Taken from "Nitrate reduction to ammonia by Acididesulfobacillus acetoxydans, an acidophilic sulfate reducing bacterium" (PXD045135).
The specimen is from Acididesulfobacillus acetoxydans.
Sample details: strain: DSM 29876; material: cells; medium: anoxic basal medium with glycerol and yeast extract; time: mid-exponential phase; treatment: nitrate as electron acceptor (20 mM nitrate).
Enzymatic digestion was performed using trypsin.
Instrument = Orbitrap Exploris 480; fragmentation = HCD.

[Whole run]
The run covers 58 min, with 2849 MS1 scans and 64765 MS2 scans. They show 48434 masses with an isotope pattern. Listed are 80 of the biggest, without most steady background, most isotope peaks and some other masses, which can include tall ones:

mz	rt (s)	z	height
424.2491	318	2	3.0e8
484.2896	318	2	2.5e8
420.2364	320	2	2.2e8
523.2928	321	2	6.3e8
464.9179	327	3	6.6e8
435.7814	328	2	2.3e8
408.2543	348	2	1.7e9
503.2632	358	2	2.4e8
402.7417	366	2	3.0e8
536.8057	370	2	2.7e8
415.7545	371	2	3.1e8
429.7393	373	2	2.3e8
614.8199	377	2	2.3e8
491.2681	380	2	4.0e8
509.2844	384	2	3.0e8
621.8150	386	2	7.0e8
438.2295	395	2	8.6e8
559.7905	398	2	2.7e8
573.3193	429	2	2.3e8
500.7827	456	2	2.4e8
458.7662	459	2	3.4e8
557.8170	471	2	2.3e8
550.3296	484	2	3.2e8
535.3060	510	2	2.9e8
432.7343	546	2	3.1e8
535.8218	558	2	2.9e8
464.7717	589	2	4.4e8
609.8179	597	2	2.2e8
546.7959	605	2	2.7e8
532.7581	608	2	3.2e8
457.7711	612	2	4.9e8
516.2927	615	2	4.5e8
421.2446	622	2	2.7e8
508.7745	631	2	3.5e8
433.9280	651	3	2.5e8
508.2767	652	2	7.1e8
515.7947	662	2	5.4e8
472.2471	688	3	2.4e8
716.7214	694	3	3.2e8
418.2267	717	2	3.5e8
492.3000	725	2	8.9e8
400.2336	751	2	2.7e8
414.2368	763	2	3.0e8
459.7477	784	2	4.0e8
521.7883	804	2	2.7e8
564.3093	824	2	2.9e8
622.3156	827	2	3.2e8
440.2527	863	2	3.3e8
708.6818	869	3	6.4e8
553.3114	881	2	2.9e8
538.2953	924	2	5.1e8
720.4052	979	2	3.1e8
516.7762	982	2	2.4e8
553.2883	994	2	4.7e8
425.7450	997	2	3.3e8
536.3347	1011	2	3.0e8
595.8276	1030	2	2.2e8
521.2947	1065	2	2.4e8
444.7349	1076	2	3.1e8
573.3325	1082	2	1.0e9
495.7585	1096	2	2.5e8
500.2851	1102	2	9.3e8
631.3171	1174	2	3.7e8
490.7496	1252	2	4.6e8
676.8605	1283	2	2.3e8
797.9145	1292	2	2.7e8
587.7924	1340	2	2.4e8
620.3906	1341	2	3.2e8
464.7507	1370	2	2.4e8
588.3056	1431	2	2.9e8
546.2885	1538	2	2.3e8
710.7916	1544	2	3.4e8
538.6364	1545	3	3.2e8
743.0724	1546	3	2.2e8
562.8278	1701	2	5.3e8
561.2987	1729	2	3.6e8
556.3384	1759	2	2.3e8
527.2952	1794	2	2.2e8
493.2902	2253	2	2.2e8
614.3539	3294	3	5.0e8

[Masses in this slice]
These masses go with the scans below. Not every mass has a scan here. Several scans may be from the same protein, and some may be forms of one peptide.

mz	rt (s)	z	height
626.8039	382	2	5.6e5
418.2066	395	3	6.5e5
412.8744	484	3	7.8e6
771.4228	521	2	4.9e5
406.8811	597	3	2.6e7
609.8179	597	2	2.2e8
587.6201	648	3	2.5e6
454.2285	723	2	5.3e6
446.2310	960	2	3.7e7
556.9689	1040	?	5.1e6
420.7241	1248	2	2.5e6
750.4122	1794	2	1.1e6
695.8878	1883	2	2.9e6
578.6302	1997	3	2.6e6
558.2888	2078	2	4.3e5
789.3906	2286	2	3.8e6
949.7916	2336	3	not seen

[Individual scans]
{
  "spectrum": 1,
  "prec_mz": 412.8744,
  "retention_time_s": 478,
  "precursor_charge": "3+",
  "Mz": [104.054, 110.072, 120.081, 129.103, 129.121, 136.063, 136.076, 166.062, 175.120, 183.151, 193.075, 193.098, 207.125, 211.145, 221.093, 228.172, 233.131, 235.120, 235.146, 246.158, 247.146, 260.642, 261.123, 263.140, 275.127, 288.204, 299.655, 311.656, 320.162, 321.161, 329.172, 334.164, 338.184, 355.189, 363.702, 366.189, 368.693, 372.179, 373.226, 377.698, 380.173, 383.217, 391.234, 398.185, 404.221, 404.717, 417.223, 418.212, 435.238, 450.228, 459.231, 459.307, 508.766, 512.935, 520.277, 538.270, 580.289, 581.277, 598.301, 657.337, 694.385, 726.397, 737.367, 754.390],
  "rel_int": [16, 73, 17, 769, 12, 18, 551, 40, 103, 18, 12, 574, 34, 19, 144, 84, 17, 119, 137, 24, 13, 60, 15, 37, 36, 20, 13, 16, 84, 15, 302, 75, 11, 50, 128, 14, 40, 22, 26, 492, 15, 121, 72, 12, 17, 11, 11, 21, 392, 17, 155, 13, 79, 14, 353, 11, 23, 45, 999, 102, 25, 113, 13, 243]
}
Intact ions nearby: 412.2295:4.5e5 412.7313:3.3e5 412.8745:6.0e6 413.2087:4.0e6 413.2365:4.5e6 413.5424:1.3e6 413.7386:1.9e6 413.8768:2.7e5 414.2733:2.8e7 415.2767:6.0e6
Fragment ions: y1 +R (175.12) | y2 +A (246.16) | y3 +H (383.22) | y4 +H (520.28) | y4 2+ (260.64) | y5 +H (657.34) | y5 2+ (329.17) | y6 +P (754.39) | y6 2+ (377.70) | y7 2+ +Y (459.23) | y8 2+ +V (508.77) | b2 +GY (221.09) | b3 +V (320.16) | y3-NH3 (366.19) | y6-NH3 (737.37) | a2 (193.10) | int(PH-CO) (207.13) | int(YP-CO) (233.13) | int(PH) (235.12) | int(YV-CO) (235.15) | int(YP) (261.12) | int(YV) (263.14) | int(HH) (275.13) | int(PHH) (372.18) | int(YPH) (398.19) | immonium H (110.07) | immonium Y (136.08)
Interpretation: GYVYPHHHAR
P(correct): 0.99
Could also be: none
Protein: N-acyl-L-amino acid amidohydrolase (DEACI_0801, A0A8S0X6S2)

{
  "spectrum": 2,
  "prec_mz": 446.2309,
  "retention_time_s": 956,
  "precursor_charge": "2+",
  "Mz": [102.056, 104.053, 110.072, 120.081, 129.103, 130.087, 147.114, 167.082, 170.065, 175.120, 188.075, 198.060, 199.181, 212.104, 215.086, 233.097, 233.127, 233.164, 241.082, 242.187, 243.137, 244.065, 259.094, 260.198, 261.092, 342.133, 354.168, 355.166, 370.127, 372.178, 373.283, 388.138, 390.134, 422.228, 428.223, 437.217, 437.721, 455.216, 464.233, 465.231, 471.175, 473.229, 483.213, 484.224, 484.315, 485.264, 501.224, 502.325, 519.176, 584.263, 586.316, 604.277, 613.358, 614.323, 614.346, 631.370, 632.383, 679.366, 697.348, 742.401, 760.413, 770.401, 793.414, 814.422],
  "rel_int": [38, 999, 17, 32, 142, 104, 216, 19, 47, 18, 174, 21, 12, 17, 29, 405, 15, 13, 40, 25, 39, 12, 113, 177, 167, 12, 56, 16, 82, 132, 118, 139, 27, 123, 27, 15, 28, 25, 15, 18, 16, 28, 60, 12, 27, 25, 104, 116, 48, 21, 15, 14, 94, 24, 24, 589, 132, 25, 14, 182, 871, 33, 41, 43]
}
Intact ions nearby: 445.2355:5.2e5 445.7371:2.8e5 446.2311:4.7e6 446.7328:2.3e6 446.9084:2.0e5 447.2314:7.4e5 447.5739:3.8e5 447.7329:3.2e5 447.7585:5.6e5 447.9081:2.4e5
Fragment ions: y1 +K (147.11) | y2 +L (260.20) | y3 +L (373.28) | y4 +E (502.33) | y5 +E (631.37) | y6 +E (760.41) | b2 +ME (261.09) | b3 +E (390.13) | b4 +E (519.18) | y1-H2O (129.10) | y1-NH3 (130.09) | y2-H2O (242.19) | y4-H2O (484.32) | y5-H2O (613.36) | y5-NH3 (614.35) | y6-H2O (742.40) | a2 (233.10) | p-NH3 2+ (437.72) | int(EE-H2O) (241.08) | int(EL) (243.14) | int(EE) (259.09) | int(EEL-H2O) (354.17) | int(EEE-H2O) (370.13) | int(EEL) (372.18) | int(EEE) (388.14) | int(EELL) (485.26) | int(EEEL) (501.22) | immonium E (102.06) | immonium M (104.05)
Interpretation: MEEELLK
P(correct): 0.99
Could also be: none
Protein: N-acyl-L-amino acid amidohydrolase (DEACI_0801, A0A8S0X6S2)

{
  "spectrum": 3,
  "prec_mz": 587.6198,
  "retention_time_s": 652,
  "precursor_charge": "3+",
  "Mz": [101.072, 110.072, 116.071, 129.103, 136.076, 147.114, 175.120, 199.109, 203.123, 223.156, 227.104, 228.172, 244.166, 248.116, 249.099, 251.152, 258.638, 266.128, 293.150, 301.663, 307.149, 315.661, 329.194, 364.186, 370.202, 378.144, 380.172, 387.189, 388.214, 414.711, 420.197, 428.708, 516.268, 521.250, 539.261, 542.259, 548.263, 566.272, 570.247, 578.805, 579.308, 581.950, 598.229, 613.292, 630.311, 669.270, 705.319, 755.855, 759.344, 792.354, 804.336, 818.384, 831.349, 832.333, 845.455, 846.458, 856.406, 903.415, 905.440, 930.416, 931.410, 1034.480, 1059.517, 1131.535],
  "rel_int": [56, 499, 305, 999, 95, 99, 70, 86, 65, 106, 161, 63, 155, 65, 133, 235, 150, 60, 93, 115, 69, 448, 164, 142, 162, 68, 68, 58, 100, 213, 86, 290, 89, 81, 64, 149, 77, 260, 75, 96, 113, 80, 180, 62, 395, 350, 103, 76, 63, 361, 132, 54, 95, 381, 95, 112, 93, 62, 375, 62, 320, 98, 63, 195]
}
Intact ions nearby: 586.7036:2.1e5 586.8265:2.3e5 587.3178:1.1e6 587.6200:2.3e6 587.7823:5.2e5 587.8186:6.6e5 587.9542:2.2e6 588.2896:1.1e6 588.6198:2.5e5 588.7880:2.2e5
Fragment ions: y1 +K (147.11) | y4 +HEE (542.26) | y5 +Y (705.32) | y6 +S (792.35) | y7 +L (905.44) | y8 +E (1034.48) | y9 +P (1131.54) | y9 2+ (566.27) | y12 2+ +HQN (755.86) | b2 +HL (251.15) | b3 +H (388.21) | b4 +Q (516.27) | b4 2+ (258.64) | b5 +N (630.31) | b5 2+ (315.66) | b6 2+ +P (364.19) | b7 +E (856.41) | b7 2+ (428.71) | y1-H2O (129.10) | y3-H2O (387.19) | b3-H2O (370.20) | b5-NH3 (613.29) | b5-NH3 2+ (307.15) | b7-NH3 2+ (420.20) | a2 (223.16) | p-NH3 3+ (581.95) | int(PE-CO) (199.11) | int(PE) (227.10) | int(HQ) (266.13) | int(HQN) (380.17) | immonium Q (101.07) | immonium H (110.07) | immonium Y (136.08)
Interpretation: HLHQNPELSYHEEK
P(correct): 0.99
Could also be: none
Protein: N-acyl-L-amino acid amidohydrolase (DEACI_0801, A0A8S0X6S2)

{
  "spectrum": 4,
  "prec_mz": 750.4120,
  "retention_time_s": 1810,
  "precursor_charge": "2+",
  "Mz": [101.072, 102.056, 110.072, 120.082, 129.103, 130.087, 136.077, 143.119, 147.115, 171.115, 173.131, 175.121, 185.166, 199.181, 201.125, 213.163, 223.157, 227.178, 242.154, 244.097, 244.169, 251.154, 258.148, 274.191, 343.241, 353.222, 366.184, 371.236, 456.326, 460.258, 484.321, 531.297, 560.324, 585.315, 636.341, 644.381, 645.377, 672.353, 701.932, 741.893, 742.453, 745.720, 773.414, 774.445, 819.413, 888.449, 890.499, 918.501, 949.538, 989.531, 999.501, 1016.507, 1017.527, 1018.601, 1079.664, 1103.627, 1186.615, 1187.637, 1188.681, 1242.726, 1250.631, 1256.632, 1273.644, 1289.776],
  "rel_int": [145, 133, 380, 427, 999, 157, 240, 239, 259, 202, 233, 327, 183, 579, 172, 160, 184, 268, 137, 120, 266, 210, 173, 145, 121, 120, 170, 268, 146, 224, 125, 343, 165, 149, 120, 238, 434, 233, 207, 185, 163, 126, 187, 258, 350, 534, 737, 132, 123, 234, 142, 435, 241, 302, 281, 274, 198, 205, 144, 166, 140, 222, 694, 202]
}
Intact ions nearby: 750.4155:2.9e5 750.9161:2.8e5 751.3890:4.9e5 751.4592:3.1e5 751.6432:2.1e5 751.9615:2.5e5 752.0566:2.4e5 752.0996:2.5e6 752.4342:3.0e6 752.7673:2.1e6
Fragment ions: y1 +R (175.12) | y2 +V (274.19) | y4 +GE (460.26) | y5 +A (531.30) | y6 +I (644.38) | y7 +E (773.41) | y8 +D (888.45) | y9 +Q (1016.51) | y11 +GL (1186.62) | y12 +S (1273.64) | b2 +IL (227.18) | b4 +SG (371.24) | b5 +L (484.32) | y9-NH3 (999.50) | y12-NH3 (1256.63) | b4-H2O (353.22) | a2 (199.18) | a4 (343.24) | a5 (456.33) | p-NH3 2+ (741.89) | int(IAG) (242.15) | int(LSG) (258.15) | immonium Q (101.07) | immonium E (102.06)
Interpretation: ILSGLQDEIAGEVR
P(correct): 0.99
Could also be: none
Protein: N-acyl-L-amino acid amidohydrolase (DEACI_0801, A0A8S0X6S2)

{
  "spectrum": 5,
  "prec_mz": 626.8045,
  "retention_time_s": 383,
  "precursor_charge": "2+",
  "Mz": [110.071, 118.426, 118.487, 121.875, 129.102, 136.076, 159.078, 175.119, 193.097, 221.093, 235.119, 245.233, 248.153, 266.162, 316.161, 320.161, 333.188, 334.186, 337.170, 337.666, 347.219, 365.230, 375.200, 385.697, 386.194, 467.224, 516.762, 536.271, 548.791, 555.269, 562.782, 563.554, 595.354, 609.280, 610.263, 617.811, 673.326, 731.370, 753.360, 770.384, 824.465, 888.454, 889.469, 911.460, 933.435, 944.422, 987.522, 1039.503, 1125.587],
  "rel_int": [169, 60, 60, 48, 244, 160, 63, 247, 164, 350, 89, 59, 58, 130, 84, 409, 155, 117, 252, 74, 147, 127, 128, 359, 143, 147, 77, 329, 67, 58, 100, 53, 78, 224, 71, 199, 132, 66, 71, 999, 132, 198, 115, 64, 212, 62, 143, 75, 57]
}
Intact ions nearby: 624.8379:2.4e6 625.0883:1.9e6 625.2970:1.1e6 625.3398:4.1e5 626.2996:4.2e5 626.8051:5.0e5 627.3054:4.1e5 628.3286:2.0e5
Fragment ions: y1 +R (175.12) | y4 +H(ox)HA (536.27) | y5 +H (673.33) | y5 2+ (337.17) | y6 +P (770.38) | y6 2+ (385.70) | y7 +Y (933.44) | y7 2+ (467.22) | y8 2+ +V (516.76) | b2 +GY (221.09) | b3 +V (320.16) | y6-NH3 (753.36) | a2 (193.10) | int(PH) (235.12) | immonium H (110.07) | immonium Y (136.08)
Interpretation: GYVYPHH(ox)HAR
P(correct): 0.35
Could also be: GYVYPHHH(ox)AR, probability 0.35
Protein: N-acyl-L-amino acid amidohydrolase (DEACI_0801, A0A8S0X6S2), if the peptide is right

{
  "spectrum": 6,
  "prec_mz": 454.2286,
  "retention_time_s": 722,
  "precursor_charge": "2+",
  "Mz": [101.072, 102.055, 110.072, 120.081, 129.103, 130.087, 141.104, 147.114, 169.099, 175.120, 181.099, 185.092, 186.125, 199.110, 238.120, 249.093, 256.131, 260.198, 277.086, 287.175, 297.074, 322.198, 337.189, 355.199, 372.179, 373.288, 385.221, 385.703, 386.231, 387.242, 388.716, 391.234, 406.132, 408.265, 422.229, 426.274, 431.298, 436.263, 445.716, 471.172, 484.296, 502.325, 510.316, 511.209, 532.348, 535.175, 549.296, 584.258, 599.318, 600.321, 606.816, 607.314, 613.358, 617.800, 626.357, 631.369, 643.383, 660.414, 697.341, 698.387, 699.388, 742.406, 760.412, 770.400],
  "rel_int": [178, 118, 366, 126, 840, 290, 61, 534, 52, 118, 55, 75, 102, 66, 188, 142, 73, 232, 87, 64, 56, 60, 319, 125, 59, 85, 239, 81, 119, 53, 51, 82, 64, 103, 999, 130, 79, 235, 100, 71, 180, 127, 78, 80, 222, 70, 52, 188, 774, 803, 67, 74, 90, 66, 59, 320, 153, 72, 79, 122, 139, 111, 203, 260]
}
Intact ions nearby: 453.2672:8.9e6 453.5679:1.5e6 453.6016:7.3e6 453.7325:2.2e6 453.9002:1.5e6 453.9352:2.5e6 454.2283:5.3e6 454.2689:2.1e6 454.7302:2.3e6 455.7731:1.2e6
Against scan 2, this peptide measures about 16.00 Da heavier. Recurring here: that scan's y1, y2, y3, y4, y5 and y6. Shifted by that mass: scan 2's b2 to 277.09, b3 to 406.13, b4 to 535.18.
Fragment ions: y1 +K (147.11) | y2 +L (260.20) | y3 +L (373.29) | y4 +E (502.33) | y5 +E (631.37) | y6 +E (760.41) | b2 +M(ox)E (277.09) | b3 +E (406.13) | b4 +E (535.18) | y1-H2O (129.10) | y1-NH3 (130.09) | y5-H2O (613.36) | y6-H2O (742.41) | b4-CH4SO (471.17) | b5-CH4SO (584.26) | b6-CH4SO (697.34) | a2 (249.09) | p-CH4SO 2+ (422.23) | p-NH3 2+ (445.72) | int(EEL) (372.18) | immonium E (102.06)
Interpretation: M(ox)EEELLK
P(correct): 0.99
Could also be: none
Protein: N-acyl-L-amino acid amidohydrolase (DEACI_0801, A0A8S0X6S2)

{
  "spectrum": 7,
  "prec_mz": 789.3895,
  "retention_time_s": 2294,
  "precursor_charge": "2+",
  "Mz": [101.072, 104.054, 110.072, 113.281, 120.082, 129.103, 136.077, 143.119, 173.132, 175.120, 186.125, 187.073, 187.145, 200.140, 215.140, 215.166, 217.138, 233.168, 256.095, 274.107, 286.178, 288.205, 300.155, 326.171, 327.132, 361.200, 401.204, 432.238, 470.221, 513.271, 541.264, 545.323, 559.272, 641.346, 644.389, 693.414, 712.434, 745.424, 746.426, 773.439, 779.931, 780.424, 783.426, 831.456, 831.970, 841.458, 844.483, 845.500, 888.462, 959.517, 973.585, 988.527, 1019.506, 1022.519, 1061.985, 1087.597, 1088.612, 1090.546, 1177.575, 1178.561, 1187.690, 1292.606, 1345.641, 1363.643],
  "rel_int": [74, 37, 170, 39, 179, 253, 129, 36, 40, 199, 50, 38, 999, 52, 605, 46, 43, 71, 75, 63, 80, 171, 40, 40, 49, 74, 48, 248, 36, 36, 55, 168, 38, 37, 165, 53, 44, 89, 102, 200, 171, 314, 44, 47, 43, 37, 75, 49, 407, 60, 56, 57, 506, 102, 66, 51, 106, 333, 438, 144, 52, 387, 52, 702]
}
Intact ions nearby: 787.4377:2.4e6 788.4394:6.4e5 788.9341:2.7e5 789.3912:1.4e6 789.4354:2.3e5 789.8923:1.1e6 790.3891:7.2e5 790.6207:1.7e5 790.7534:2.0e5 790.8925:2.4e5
Fragment ions: y1 +R (175.12) | y2 +W (361.20) | y3 +A (432.24) | y4 +I (545.32) | y5 +V (644.39) | y6 +E (773.44) | y7 +D (888.46) | y8 +M (1019.51) | y9 +A (1090.55) | y10 +S (1177.58) | y11 +D (1292.61) | y12 +A (1363.64) | b2 +TL (215.14) | b3 +A (286.18) | b4 +D (401.20) | b6 +SA (559.27) | y12-H2O (1345.64) | b5-H2O (470.22) | b6-H2O (541.26) | a2 (187.15) | int(AD) (187.07) | int(ADS-H2O) (256.10) | int(ADS) (274.11) | int(LAD) (300.16) | immonium M (104.05)
Interpretation: TLADSAMDEVIAWR
P(correct): 0.99
Could also be: none
Protein: N-acyl-L-amino acid amidohydrolase (DEACI_0801, A0A8S0X6S2)

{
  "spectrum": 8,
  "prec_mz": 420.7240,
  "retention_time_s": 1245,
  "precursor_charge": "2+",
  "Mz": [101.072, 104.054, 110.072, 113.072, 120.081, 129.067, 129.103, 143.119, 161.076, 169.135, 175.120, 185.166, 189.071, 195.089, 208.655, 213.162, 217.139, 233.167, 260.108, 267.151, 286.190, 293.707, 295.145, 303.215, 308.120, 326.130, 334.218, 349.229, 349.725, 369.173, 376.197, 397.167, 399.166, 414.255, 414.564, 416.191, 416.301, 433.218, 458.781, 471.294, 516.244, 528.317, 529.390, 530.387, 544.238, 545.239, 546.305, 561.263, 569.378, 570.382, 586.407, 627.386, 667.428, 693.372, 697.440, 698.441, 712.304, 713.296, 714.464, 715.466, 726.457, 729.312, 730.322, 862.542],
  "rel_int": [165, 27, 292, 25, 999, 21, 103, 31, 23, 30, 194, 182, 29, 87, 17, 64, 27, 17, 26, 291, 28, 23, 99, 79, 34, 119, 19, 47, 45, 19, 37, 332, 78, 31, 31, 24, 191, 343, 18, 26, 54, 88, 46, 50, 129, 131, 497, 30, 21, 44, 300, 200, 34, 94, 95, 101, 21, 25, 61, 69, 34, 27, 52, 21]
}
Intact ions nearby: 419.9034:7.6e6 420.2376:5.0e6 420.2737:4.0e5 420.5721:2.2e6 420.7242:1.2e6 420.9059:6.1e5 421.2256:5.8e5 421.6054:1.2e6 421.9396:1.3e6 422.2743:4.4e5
Fragment ions: y1 +R (175.12) | y4 +GGS (376.20) | y5 +G (433.22) | y6 +L (546.31) | y7 +F (693.37) | b2 +FF (295.15) | y5-NH3 (416.19) | a2 (267.15) | immonium F (120.08)
Interpretation: FFLGGGSR
P(correct): 0.99
Could also be: none
Protein: N-acyl-L-amino acid amidohydrolase (DEACI_0801, A0A8S0X6S2)

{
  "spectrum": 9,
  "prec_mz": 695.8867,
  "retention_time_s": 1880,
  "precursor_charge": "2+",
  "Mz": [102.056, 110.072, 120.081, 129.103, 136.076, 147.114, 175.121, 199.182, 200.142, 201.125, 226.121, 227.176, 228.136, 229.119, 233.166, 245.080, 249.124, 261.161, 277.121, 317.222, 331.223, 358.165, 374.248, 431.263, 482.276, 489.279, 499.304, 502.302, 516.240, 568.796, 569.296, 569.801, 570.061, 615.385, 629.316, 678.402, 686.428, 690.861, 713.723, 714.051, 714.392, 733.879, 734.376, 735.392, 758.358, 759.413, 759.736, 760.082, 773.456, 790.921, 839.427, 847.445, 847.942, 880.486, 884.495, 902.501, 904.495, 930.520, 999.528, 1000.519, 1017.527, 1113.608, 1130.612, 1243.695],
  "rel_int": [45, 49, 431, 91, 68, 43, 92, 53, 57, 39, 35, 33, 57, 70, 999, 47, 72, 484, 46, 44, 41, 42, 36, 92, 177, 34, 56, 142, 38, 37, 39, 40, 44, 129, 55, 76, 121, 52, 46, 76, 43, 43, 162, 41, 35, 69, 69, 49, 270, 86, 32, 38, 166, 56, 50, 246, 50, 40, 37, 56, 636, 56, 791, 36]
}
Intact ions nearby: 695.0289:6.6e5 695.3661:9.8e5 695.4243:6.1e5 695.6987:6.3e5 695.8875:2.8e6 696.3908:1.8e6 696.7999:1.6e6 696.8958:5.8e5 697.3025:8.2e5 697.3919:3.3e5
Fragment ions: y1 +K (147.11) | y3 +GI (317.22) | y4 +N (431.26) | y5 +A (502.30) | y6 +L (615.39) | y7 +A (686.43) | y8 +S (773.46) | y9 +E (902.50) | y10 +D (1017.53) | y11 +I (1130.61) | y12 +I (1243.70) | b2 +FI (261.16) | b3 +I (374.25) | b4 +D (489.28) | y1-H2O (129.10) | y9-H2O (884.50) | y10-H2O (999.53) | a2 (233.17) | int(II-CO) (199.18) | int(ID-CO) (201.13) | int(II) (227.18) | int(ID) (229.12) | int(DE) (245.08) | int(IDE) (358.17) | immonium E (102.06) | immonium F (120.08)
Interpretation: FIIDESALANGIK
P(correct): 0.99
Could also be: none
Protein: N-acyl-L-amino acid amidohydrolase (DEACI_0801, A0A8S0X6S2)

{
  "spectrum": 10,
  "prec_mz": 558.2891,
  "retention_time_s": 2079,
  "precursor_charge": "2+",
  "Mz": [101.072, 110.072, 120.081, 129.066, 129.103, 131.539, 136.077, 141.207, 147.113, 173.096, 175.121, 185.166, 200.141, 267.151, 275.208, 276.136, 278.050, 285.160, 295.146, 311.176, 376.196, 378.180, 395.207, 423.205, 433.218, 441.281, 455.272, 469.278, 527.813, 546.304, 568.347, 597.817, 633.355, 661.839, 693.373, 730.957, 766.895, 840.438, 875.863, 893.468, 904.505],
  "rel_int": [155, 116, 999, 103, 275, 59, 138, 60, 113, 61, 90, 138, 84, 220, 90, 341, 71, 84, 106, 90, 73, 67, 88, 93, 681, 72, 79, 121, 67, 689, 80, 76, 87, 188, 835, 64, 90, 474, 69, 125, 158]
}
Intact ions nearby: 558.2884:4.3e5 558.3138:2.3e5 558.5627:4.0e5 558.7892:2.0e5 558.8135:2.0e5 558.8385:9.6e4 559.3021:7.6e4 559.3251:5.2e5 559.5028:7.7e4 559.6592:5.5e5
Relative to scan 8, the neutral mass is about 275.13 Da heavier. Shared peaks include scan 8's y1, y4, y5, y6 and y7.
Fragment ions: y1 +R (175.12) | y4 +GGS (376.20) | y5 +G (433.22) | y6 +L (546.30) | y7 +F (693.37) | y8 +F (840.44) | b2 +GA (129.07) | b3 +F (276.14) | b4 +F (423.21) | a2 (101.07) | a4 (395.21) | int(FF-CO) (267.15) | int(LGGG) (285.16) | int(FF) (295.15) | immonium F (120.08)
Interpretation: GAFFFLGGGSR
P(correct): 0.99
Could also be: none
Protein: N-acyl-L-amino acid amidohydrolase (DEACI_0801, A0A8S0X6S2)

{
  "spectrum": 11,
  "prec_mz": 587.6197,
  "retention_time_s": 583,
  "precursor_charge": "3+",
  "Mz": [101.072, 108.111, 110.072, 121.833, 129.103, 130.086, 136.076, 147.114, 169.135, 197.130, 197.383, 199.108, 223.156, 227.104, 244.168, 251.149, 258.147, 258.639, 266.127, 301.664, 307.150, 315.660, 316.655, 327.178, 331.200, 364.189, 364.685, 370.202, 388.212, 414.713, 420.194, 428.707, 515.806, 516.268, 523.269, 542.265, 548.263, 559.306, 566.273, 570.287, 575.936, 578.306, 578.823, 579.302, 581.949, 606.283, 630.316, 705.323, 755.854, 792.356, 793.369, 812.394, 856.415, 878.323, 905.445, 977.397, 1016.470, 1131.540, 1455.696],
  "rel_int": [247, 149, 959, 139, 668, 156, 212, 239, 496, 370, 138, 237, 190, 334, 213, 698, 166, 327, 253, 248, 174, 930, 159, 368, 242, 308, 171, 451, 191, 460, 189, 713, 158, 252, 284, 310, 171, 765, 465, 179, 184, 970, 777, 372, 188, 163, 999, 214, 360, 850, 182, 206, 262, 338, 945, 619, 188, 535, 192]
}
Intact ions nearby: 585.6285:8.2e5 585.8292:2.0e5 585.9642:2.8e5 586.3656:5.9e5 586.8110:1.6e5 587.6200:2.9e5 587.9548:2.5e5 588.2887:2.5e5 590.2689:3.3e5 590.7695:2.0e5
The same precursor as scan 3. The peaks in common include that scan's y1, y4, y5, y6, y7, y9, y9 2+ and y12 2+.
Fragment ions: y1 +K (147.11) | y4 +HEE (542.27) | y5 +Y (705.32) | y6 +S (792.36) | y7 +L (905.45) | y9 +PE (1131.54) | y9 2+ (566.27) | y12 2+ +HQN (755.85) | y13 2+ +L (812.39) | b2 +HL (251.15) | b3 +H (388.21) | b4 +Q (516.27) | b4 2+ (258.64) | b5 +N (630.32) | b5 2+ (315.66) | b6 2+ +P (364.19) | b7 +E (856.42) | b7 2+ (428.71) | y1-H2O (129.10) | y1-NH3 (130.09) | y2-H2O (258.15) | y8-H2O (1016.47) | b3-H2O (370.20) | b5-NH3 2+ (307.15) | b7-NH3 2+ (420.19) | a2 (223.16) | p-NH3 3+ (581.95) | int(PE-CO) (199.11) | int(PE) (227.10) | int(HQ) (266.13) | immonium Q (101.07) | immonium H (110.07) | immonium Y (136.08)
Interpretation: HLHQNPELSYHEEK
P(correct): 0.99
Could also be: none
Protein: N-acyl-L-amino acid amidohydrolase (DEACI_0801, A0A8S0X6S2)

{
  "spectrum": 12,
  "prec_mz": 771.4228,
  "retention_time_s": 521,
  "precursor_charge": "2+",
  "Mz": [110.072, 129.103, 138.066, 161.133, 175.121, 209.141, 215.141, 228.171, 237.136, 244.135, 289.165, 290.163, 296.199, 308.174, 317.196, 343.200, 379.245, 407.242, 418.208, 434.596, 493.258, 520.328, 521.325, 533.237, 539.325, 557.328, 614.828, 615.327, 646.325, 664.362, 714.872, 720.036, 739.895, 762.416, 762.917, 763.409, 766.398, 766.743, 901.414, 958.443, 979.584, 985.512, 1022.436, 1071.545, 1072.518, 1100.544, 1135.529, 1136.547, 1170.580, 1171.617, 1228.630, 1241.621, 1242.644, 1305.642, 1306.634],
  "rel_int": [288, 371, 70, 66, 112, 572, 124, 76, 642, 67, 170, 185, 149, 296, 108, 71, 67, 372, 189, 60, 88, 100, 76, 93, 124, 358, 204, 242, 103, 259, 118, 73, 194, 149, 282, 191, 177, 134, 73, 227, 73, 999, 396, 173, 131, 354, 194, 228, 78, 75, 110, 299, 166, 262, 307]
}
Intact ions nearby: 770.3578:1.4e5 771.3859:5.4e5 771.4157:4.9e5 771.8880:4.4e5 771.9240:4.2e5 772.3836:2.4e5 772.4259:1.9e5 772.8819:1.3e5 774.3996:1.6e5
Fragment ions: y1 +R (175.12) | y2 +N (289.17) | y3 +E (418.21) | y4 +D (533.24) | y5 +I (646.33) | y8 +PNK (985.51) | y8 2+ (493.26) | y9 +D (1100.54) | y10 +K (1228.63) | y10 2+ (614.83) | y11 2+ +V (664.36) | y12 2+ +T (714.87) | b2 +LT (215.14) | b5 +VKD (557.33) | b3-H2O (296.20) | b5-H2O (539.33) | p-H2O 2+ (762.42) | p-NH3 2+ (762.92) | int(VKD) (343.20) | y10 2+ iso1 (615.33)
Interpretation: LTVKDPNKIDENR
P(correct): 0.99
Could also be: none
Protein: PTS system N-acetylglucosamine-specific EIICB component (DEACI_2004, A0A8S0WPX7)
Likely interfering peptide: HVAVIGGGNSAM(ox)DAAR (2+, m/z 771.38): b2 (237.14) | b3 (308.17) | y3 (317.20) | b4 (407.24) | b5 (520.33) | y11 (1022.44) | y12 (1135.53) | y14 (1305.64)

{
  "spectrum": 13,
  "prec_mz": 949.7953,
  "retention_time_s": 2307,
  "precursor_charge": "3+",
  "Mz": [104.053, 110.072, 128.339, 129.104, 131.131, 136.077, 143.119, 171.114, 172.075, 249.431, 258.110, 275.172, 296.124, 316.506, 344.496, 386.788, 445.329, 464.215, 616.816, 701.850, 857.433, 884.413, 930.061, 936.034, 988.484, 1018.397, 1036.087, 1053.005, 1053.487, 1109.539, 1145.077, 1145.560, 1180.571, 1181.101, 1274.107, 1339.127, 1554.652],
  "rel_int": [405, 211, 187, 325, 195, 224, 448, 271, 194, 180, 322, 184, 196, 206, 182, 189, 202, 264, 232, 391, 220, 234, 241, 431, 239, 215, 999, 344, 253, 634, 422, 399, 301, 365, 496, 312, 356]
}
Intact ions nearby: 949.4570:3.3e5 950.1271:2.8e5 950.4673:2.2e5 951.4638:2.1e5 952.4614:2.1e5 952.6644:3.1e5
Fragment ions: y2 +QK (275.17) | y17 2+ (988.48) | y18 2+ +E (1053.01) | y19 2+ +L (1109.54) | y21 2+ +AA (1180.57) | y24 2+ +MGE (1339.13) | b2 +AV (171.11) | y1-H2O (129.10) | a2 (143.12) | int(GEA) (258.11) | immonium M (104.05) | immonium Y (136.08)
Interpretation: AVMGEAALEYVRPN(deam)MGGEDFSAYLQK
P(correct): 0.40
Could also be: AVMGEAALEYVRPNMGGEDFSAYLQ(deam)K, probability 0.10
Protein: N-acyl-L-amino acid amidohydrolase (DEACI_0801, A0A8S0X6S2), if the peptide is right

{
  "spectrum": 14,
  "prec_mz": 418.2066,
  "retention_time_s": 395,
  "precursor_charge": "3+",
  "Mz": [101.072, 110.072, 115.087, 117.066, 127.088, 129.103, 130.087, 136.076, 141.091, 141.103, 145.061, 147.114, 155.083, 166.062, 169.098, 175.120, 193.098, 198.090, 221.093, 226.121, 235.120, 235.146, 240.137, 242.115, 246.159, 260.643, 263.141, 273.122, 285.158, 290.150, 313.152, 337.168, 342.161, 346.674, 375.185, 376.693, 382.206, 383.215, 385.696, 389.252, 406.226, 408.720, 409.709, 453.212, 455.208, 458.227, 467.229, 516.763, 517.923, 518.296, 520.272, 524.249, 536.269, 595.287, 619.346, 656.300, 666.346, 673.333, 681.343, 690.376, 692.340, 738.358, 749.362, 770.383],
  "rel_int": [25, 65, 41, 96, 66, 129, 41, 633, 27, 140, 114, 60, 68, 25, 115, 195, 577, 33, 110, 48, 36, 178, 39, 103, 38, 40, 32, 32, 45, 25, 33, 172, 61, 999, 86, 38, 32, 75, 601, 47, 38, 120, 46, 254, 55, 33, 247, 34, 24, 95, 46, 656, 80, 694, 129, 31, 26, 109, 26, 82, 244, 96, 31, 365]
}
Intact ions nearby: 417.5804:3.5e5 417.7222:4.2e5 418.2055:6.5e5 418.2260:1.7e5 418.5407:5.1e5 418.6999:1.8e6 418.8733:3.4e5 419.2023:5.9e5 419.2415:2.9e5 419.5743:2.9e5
Against scan 1, the neutral mass is about 16.00 Da heavier. The peaks in common include scan 1's b2, y1, y2, y3, y4 and y4 2+. Moved by the same mass, divided by the ion's charge: scan 1's y5 to 673.33, y5 2+ to 337.17, y6 to 770.38, y6 2+ to 385.70, y7 2+ to 467.23.
Fragment ions: y1 +R (175.12) | y2 +A (246.16) | y3 +H (383.22) | y4 +H (520.27) | y4 2+ (260.64) | y5 +H(ox) (673.33) | y5 2+ (337.17) | y6 +P (770.38) | y6 2+ (385.70) | y7 2+ +Y (467.23) | y8 2+ +V (516.76) | b2 +GY (221.09) | y5-NH3 (656.30) | a2 (193.10) | immonium H (110.07) | immonium Y (136.08)
Interpretation: GYVYPH(ox)HHAR
P(correct): 0.60
Could also be: GYVYPHH(ox)HAR, probability 0.10
Protein: N-acyl-L-amino acid amidohydrolase (DEACI_0801, A0A8S0X6S2), if the peptide is right

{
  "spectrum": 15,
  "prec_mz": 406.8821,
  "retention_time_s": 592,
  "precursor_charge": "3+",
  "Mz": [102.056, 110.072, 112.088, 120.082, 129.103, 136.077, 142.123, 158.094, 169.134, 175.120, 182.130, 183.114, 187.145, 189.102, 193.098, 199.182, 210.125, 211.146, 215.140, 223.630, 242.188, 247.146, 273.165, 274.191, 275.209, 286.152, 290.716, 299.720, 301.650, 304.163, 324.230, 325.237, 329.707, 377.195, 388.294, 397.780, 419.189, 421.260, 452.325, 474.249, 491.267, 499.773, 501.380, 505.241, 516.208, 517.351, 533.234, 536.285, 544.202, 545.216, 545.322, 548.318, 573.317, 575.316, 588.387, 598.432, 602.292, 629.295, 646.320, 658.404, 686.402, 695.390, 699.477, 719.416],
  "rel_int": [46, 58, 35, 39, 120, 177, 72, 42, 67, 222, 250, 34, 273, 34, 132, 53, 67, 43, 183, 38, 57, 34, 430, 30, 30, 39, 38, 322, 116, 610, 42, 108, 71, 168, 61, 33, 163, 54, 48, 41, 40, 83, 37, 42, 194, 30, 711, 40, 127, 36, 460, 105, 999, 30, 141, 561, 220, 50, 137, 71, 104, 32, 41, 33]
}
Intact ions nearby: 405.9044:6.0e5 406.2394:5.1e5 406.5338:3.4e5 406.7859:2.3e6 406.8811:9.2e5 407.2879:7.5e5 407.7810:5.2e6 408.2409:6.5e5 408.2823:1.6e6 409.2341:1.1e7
Fragment ions: y1 +R (175.12) | y2 +E (304.16) | y3 +D (419.19) | y4 +N (533.23) | y5 +I (646.32) | y8 2+ +RPV (499.77) | b3 +GYR (377.20) | b3 2+ (189.10) | b4 +P (474.25) | b5 +V (573.32) | b6 +I (686.40) | y1-NH3 (158.09) | y2-H2O (286.15) | y4-NH3 (516.21) | y5-NH3 (629.30) | y8-NH3 2+ (491.27) | a2 (193.10) | a5 (545.32) | a6 (658.40) | immonium E (102.06) | immonium R-NH3 (112.09) | immonium Y (136.08)
Interpretation: GYRPVINDER
P(correct): 0.99
Could also be: none
Protein: N-acyl-L-amino acid amidohydrolase (DEACI_0801, A0A8S0X6S2)

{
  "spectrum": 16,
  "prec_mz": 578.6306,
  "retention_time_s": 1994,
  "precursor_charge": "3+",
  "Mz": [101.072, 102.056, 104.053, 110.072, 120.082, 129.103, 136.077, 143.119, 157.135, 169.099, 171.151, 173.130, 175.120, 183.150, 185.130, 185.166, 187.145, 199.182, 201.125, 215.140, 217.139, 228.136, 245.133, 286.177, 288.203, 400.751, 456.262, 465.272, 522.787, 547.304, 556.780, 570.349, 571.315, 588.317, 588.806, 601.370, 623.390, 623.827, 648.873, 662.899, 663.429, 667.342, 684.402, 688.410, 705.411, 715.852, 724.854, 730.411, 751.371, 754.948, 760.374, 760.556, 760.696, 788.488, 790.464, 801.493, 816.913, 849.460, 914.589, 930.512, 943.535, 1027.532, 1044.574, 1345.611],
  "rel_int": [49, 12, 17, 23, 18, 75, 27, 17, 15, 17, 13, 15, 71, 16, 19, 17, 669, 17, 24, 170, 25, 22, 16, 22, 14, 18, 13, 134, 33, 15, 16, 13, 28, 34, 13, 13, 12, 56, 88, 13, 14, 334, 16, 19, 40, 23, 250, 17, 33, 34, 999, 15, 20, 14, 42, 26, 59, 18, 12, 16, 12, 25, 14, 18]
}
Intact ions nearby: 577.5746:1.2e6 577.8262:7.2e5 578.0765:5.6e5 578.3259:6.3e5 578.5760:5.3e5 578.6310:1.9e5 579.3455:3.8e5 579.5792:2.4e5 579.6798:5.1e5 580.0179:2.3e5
Against scan 7, the neutral mass is about 156.11 Da heavier. The peaks in common include that scan's b2, b3 and y1. Shifted by that mass: scan 7's y7 to 1044.57 (y8 here).
Fragment ions: y1 +R (175.12) | y6 2+ (400.75) | y7 2+ +E (465.27) | y8 +D (1044.57) | y8 2+ (522.79) | y10 2+ +AM (623.83) | y11 2+ +S (667.34) | y12 2+ +D (724.85) | y13 2+ +A (760.37) | y14 2+ +L (816.91) | b2 +TL (215.14) | b3 +A (286.18) | y4-NH3 (571.32) | y5-NH3 (684.40) | y8-NH3 (1027.53) | y12-H2O 2+ (715.85) | y13-H2O 2+ (751.37) | a2 (187.15) | int(LA-CO) (157.14) | int(LA) (185.13) | immonium E (102.06) | immonium M (104.05)
Interpretation: TLADSAMDEVIAWRR
P(correct): 0.99
Could also be: none
Protein: N-acyl-L-amino acid amidohydrolase (DEACI_0801, A0A8S0X6S2)

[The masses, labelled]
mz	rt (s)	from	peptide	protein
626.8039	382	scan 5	GYVYPHH(ox)HAR (only a guess)	N-acyl-L-amino acid amidohydrolase (A0A8S0X6S2), if the peptide is right
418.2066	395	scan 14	GYVYPH(ox)HHAR (uncertain)	N-acyl-L-amino acid amidohydrolase (A0A8S0X6S2), if the peptide is right
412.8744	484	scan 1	GYVYPHHHAR	N-acyl-L-amino acid amidohydrolase (A0A8S0X6S2)
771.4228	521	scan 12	LTVKDPNKIDENR	PTS system N-acetylglucosamine-specific EIICB component (A0A8S0WPX7)
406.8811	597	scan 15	GYRPVINDER	N-acyl-L-amino acid amidohydrolase (A0A8S0X6S2)
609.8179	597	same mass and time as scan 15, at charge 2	GYRPVINDER	N-acyl-L-amino acid amidohydrolase (A0A8S0X6S2)
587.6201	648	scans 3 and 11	HLHQNPELSYHEEK	N-acyl-L-amino acid amidohydrolase (A0A8S0X6S2)
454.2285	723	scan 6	M(ox)EEELLK	N-acyl-L-amino acid amidohydrolase (A0A8S0X6S2)
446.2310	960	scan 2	MEEELLK	N-acyl-L-amino acid amidohydrolase (A0A8S0X6S2)
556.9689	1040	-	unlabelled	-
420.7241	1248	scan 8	FFLGGGSR	N-acyl-L-amino acid amidohydrolase (A0A8S0X6S2)
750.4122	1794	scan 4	ILSGLQDEIAGEVR	N-acyl-L-amino acid amidohydrolase (A0A8S0X6S2)
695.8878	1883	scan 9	FIIDESALANGIK	N-acyl-L-amino acid amidohydrolase (A0A8S0X6S2)
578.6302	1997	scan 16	TLADSAMDEVIAWRR	N-acyl-L-amino acid amidohydrolase (A0A8S0X6S2)
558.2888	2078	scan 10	GAFFFLGGGSR	N-acyl-L-amino acid amidohydrolase (A0A8S0X6S2)
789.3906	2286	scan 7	TLADSAMDEVIAWR	N-acyl-L-amino acid amidohydrolase (A0A8S0X6S2)
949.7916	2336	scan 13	AVMGEAALEYVRPN(deam)MGGEDFSAYLQK (only a guess)	N-acyl-L-amino acid amidohydrolase (A0A8S0X6S2), if the peptide is right

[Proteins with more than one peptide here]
- Scans 1, 2, 3, 4, 6, 7, 8, 9, 10, 11, 15 and 16: 10 peptides of N-acyl-L-amino acid amidohydrolase (DEACI_0801, A0A8S0X6S2). These scans cover residues 51-86, 169-182, 348-357, 396-406 and 409-431 of its 445 residues. Scans 5, 13 and 14 may belong here too.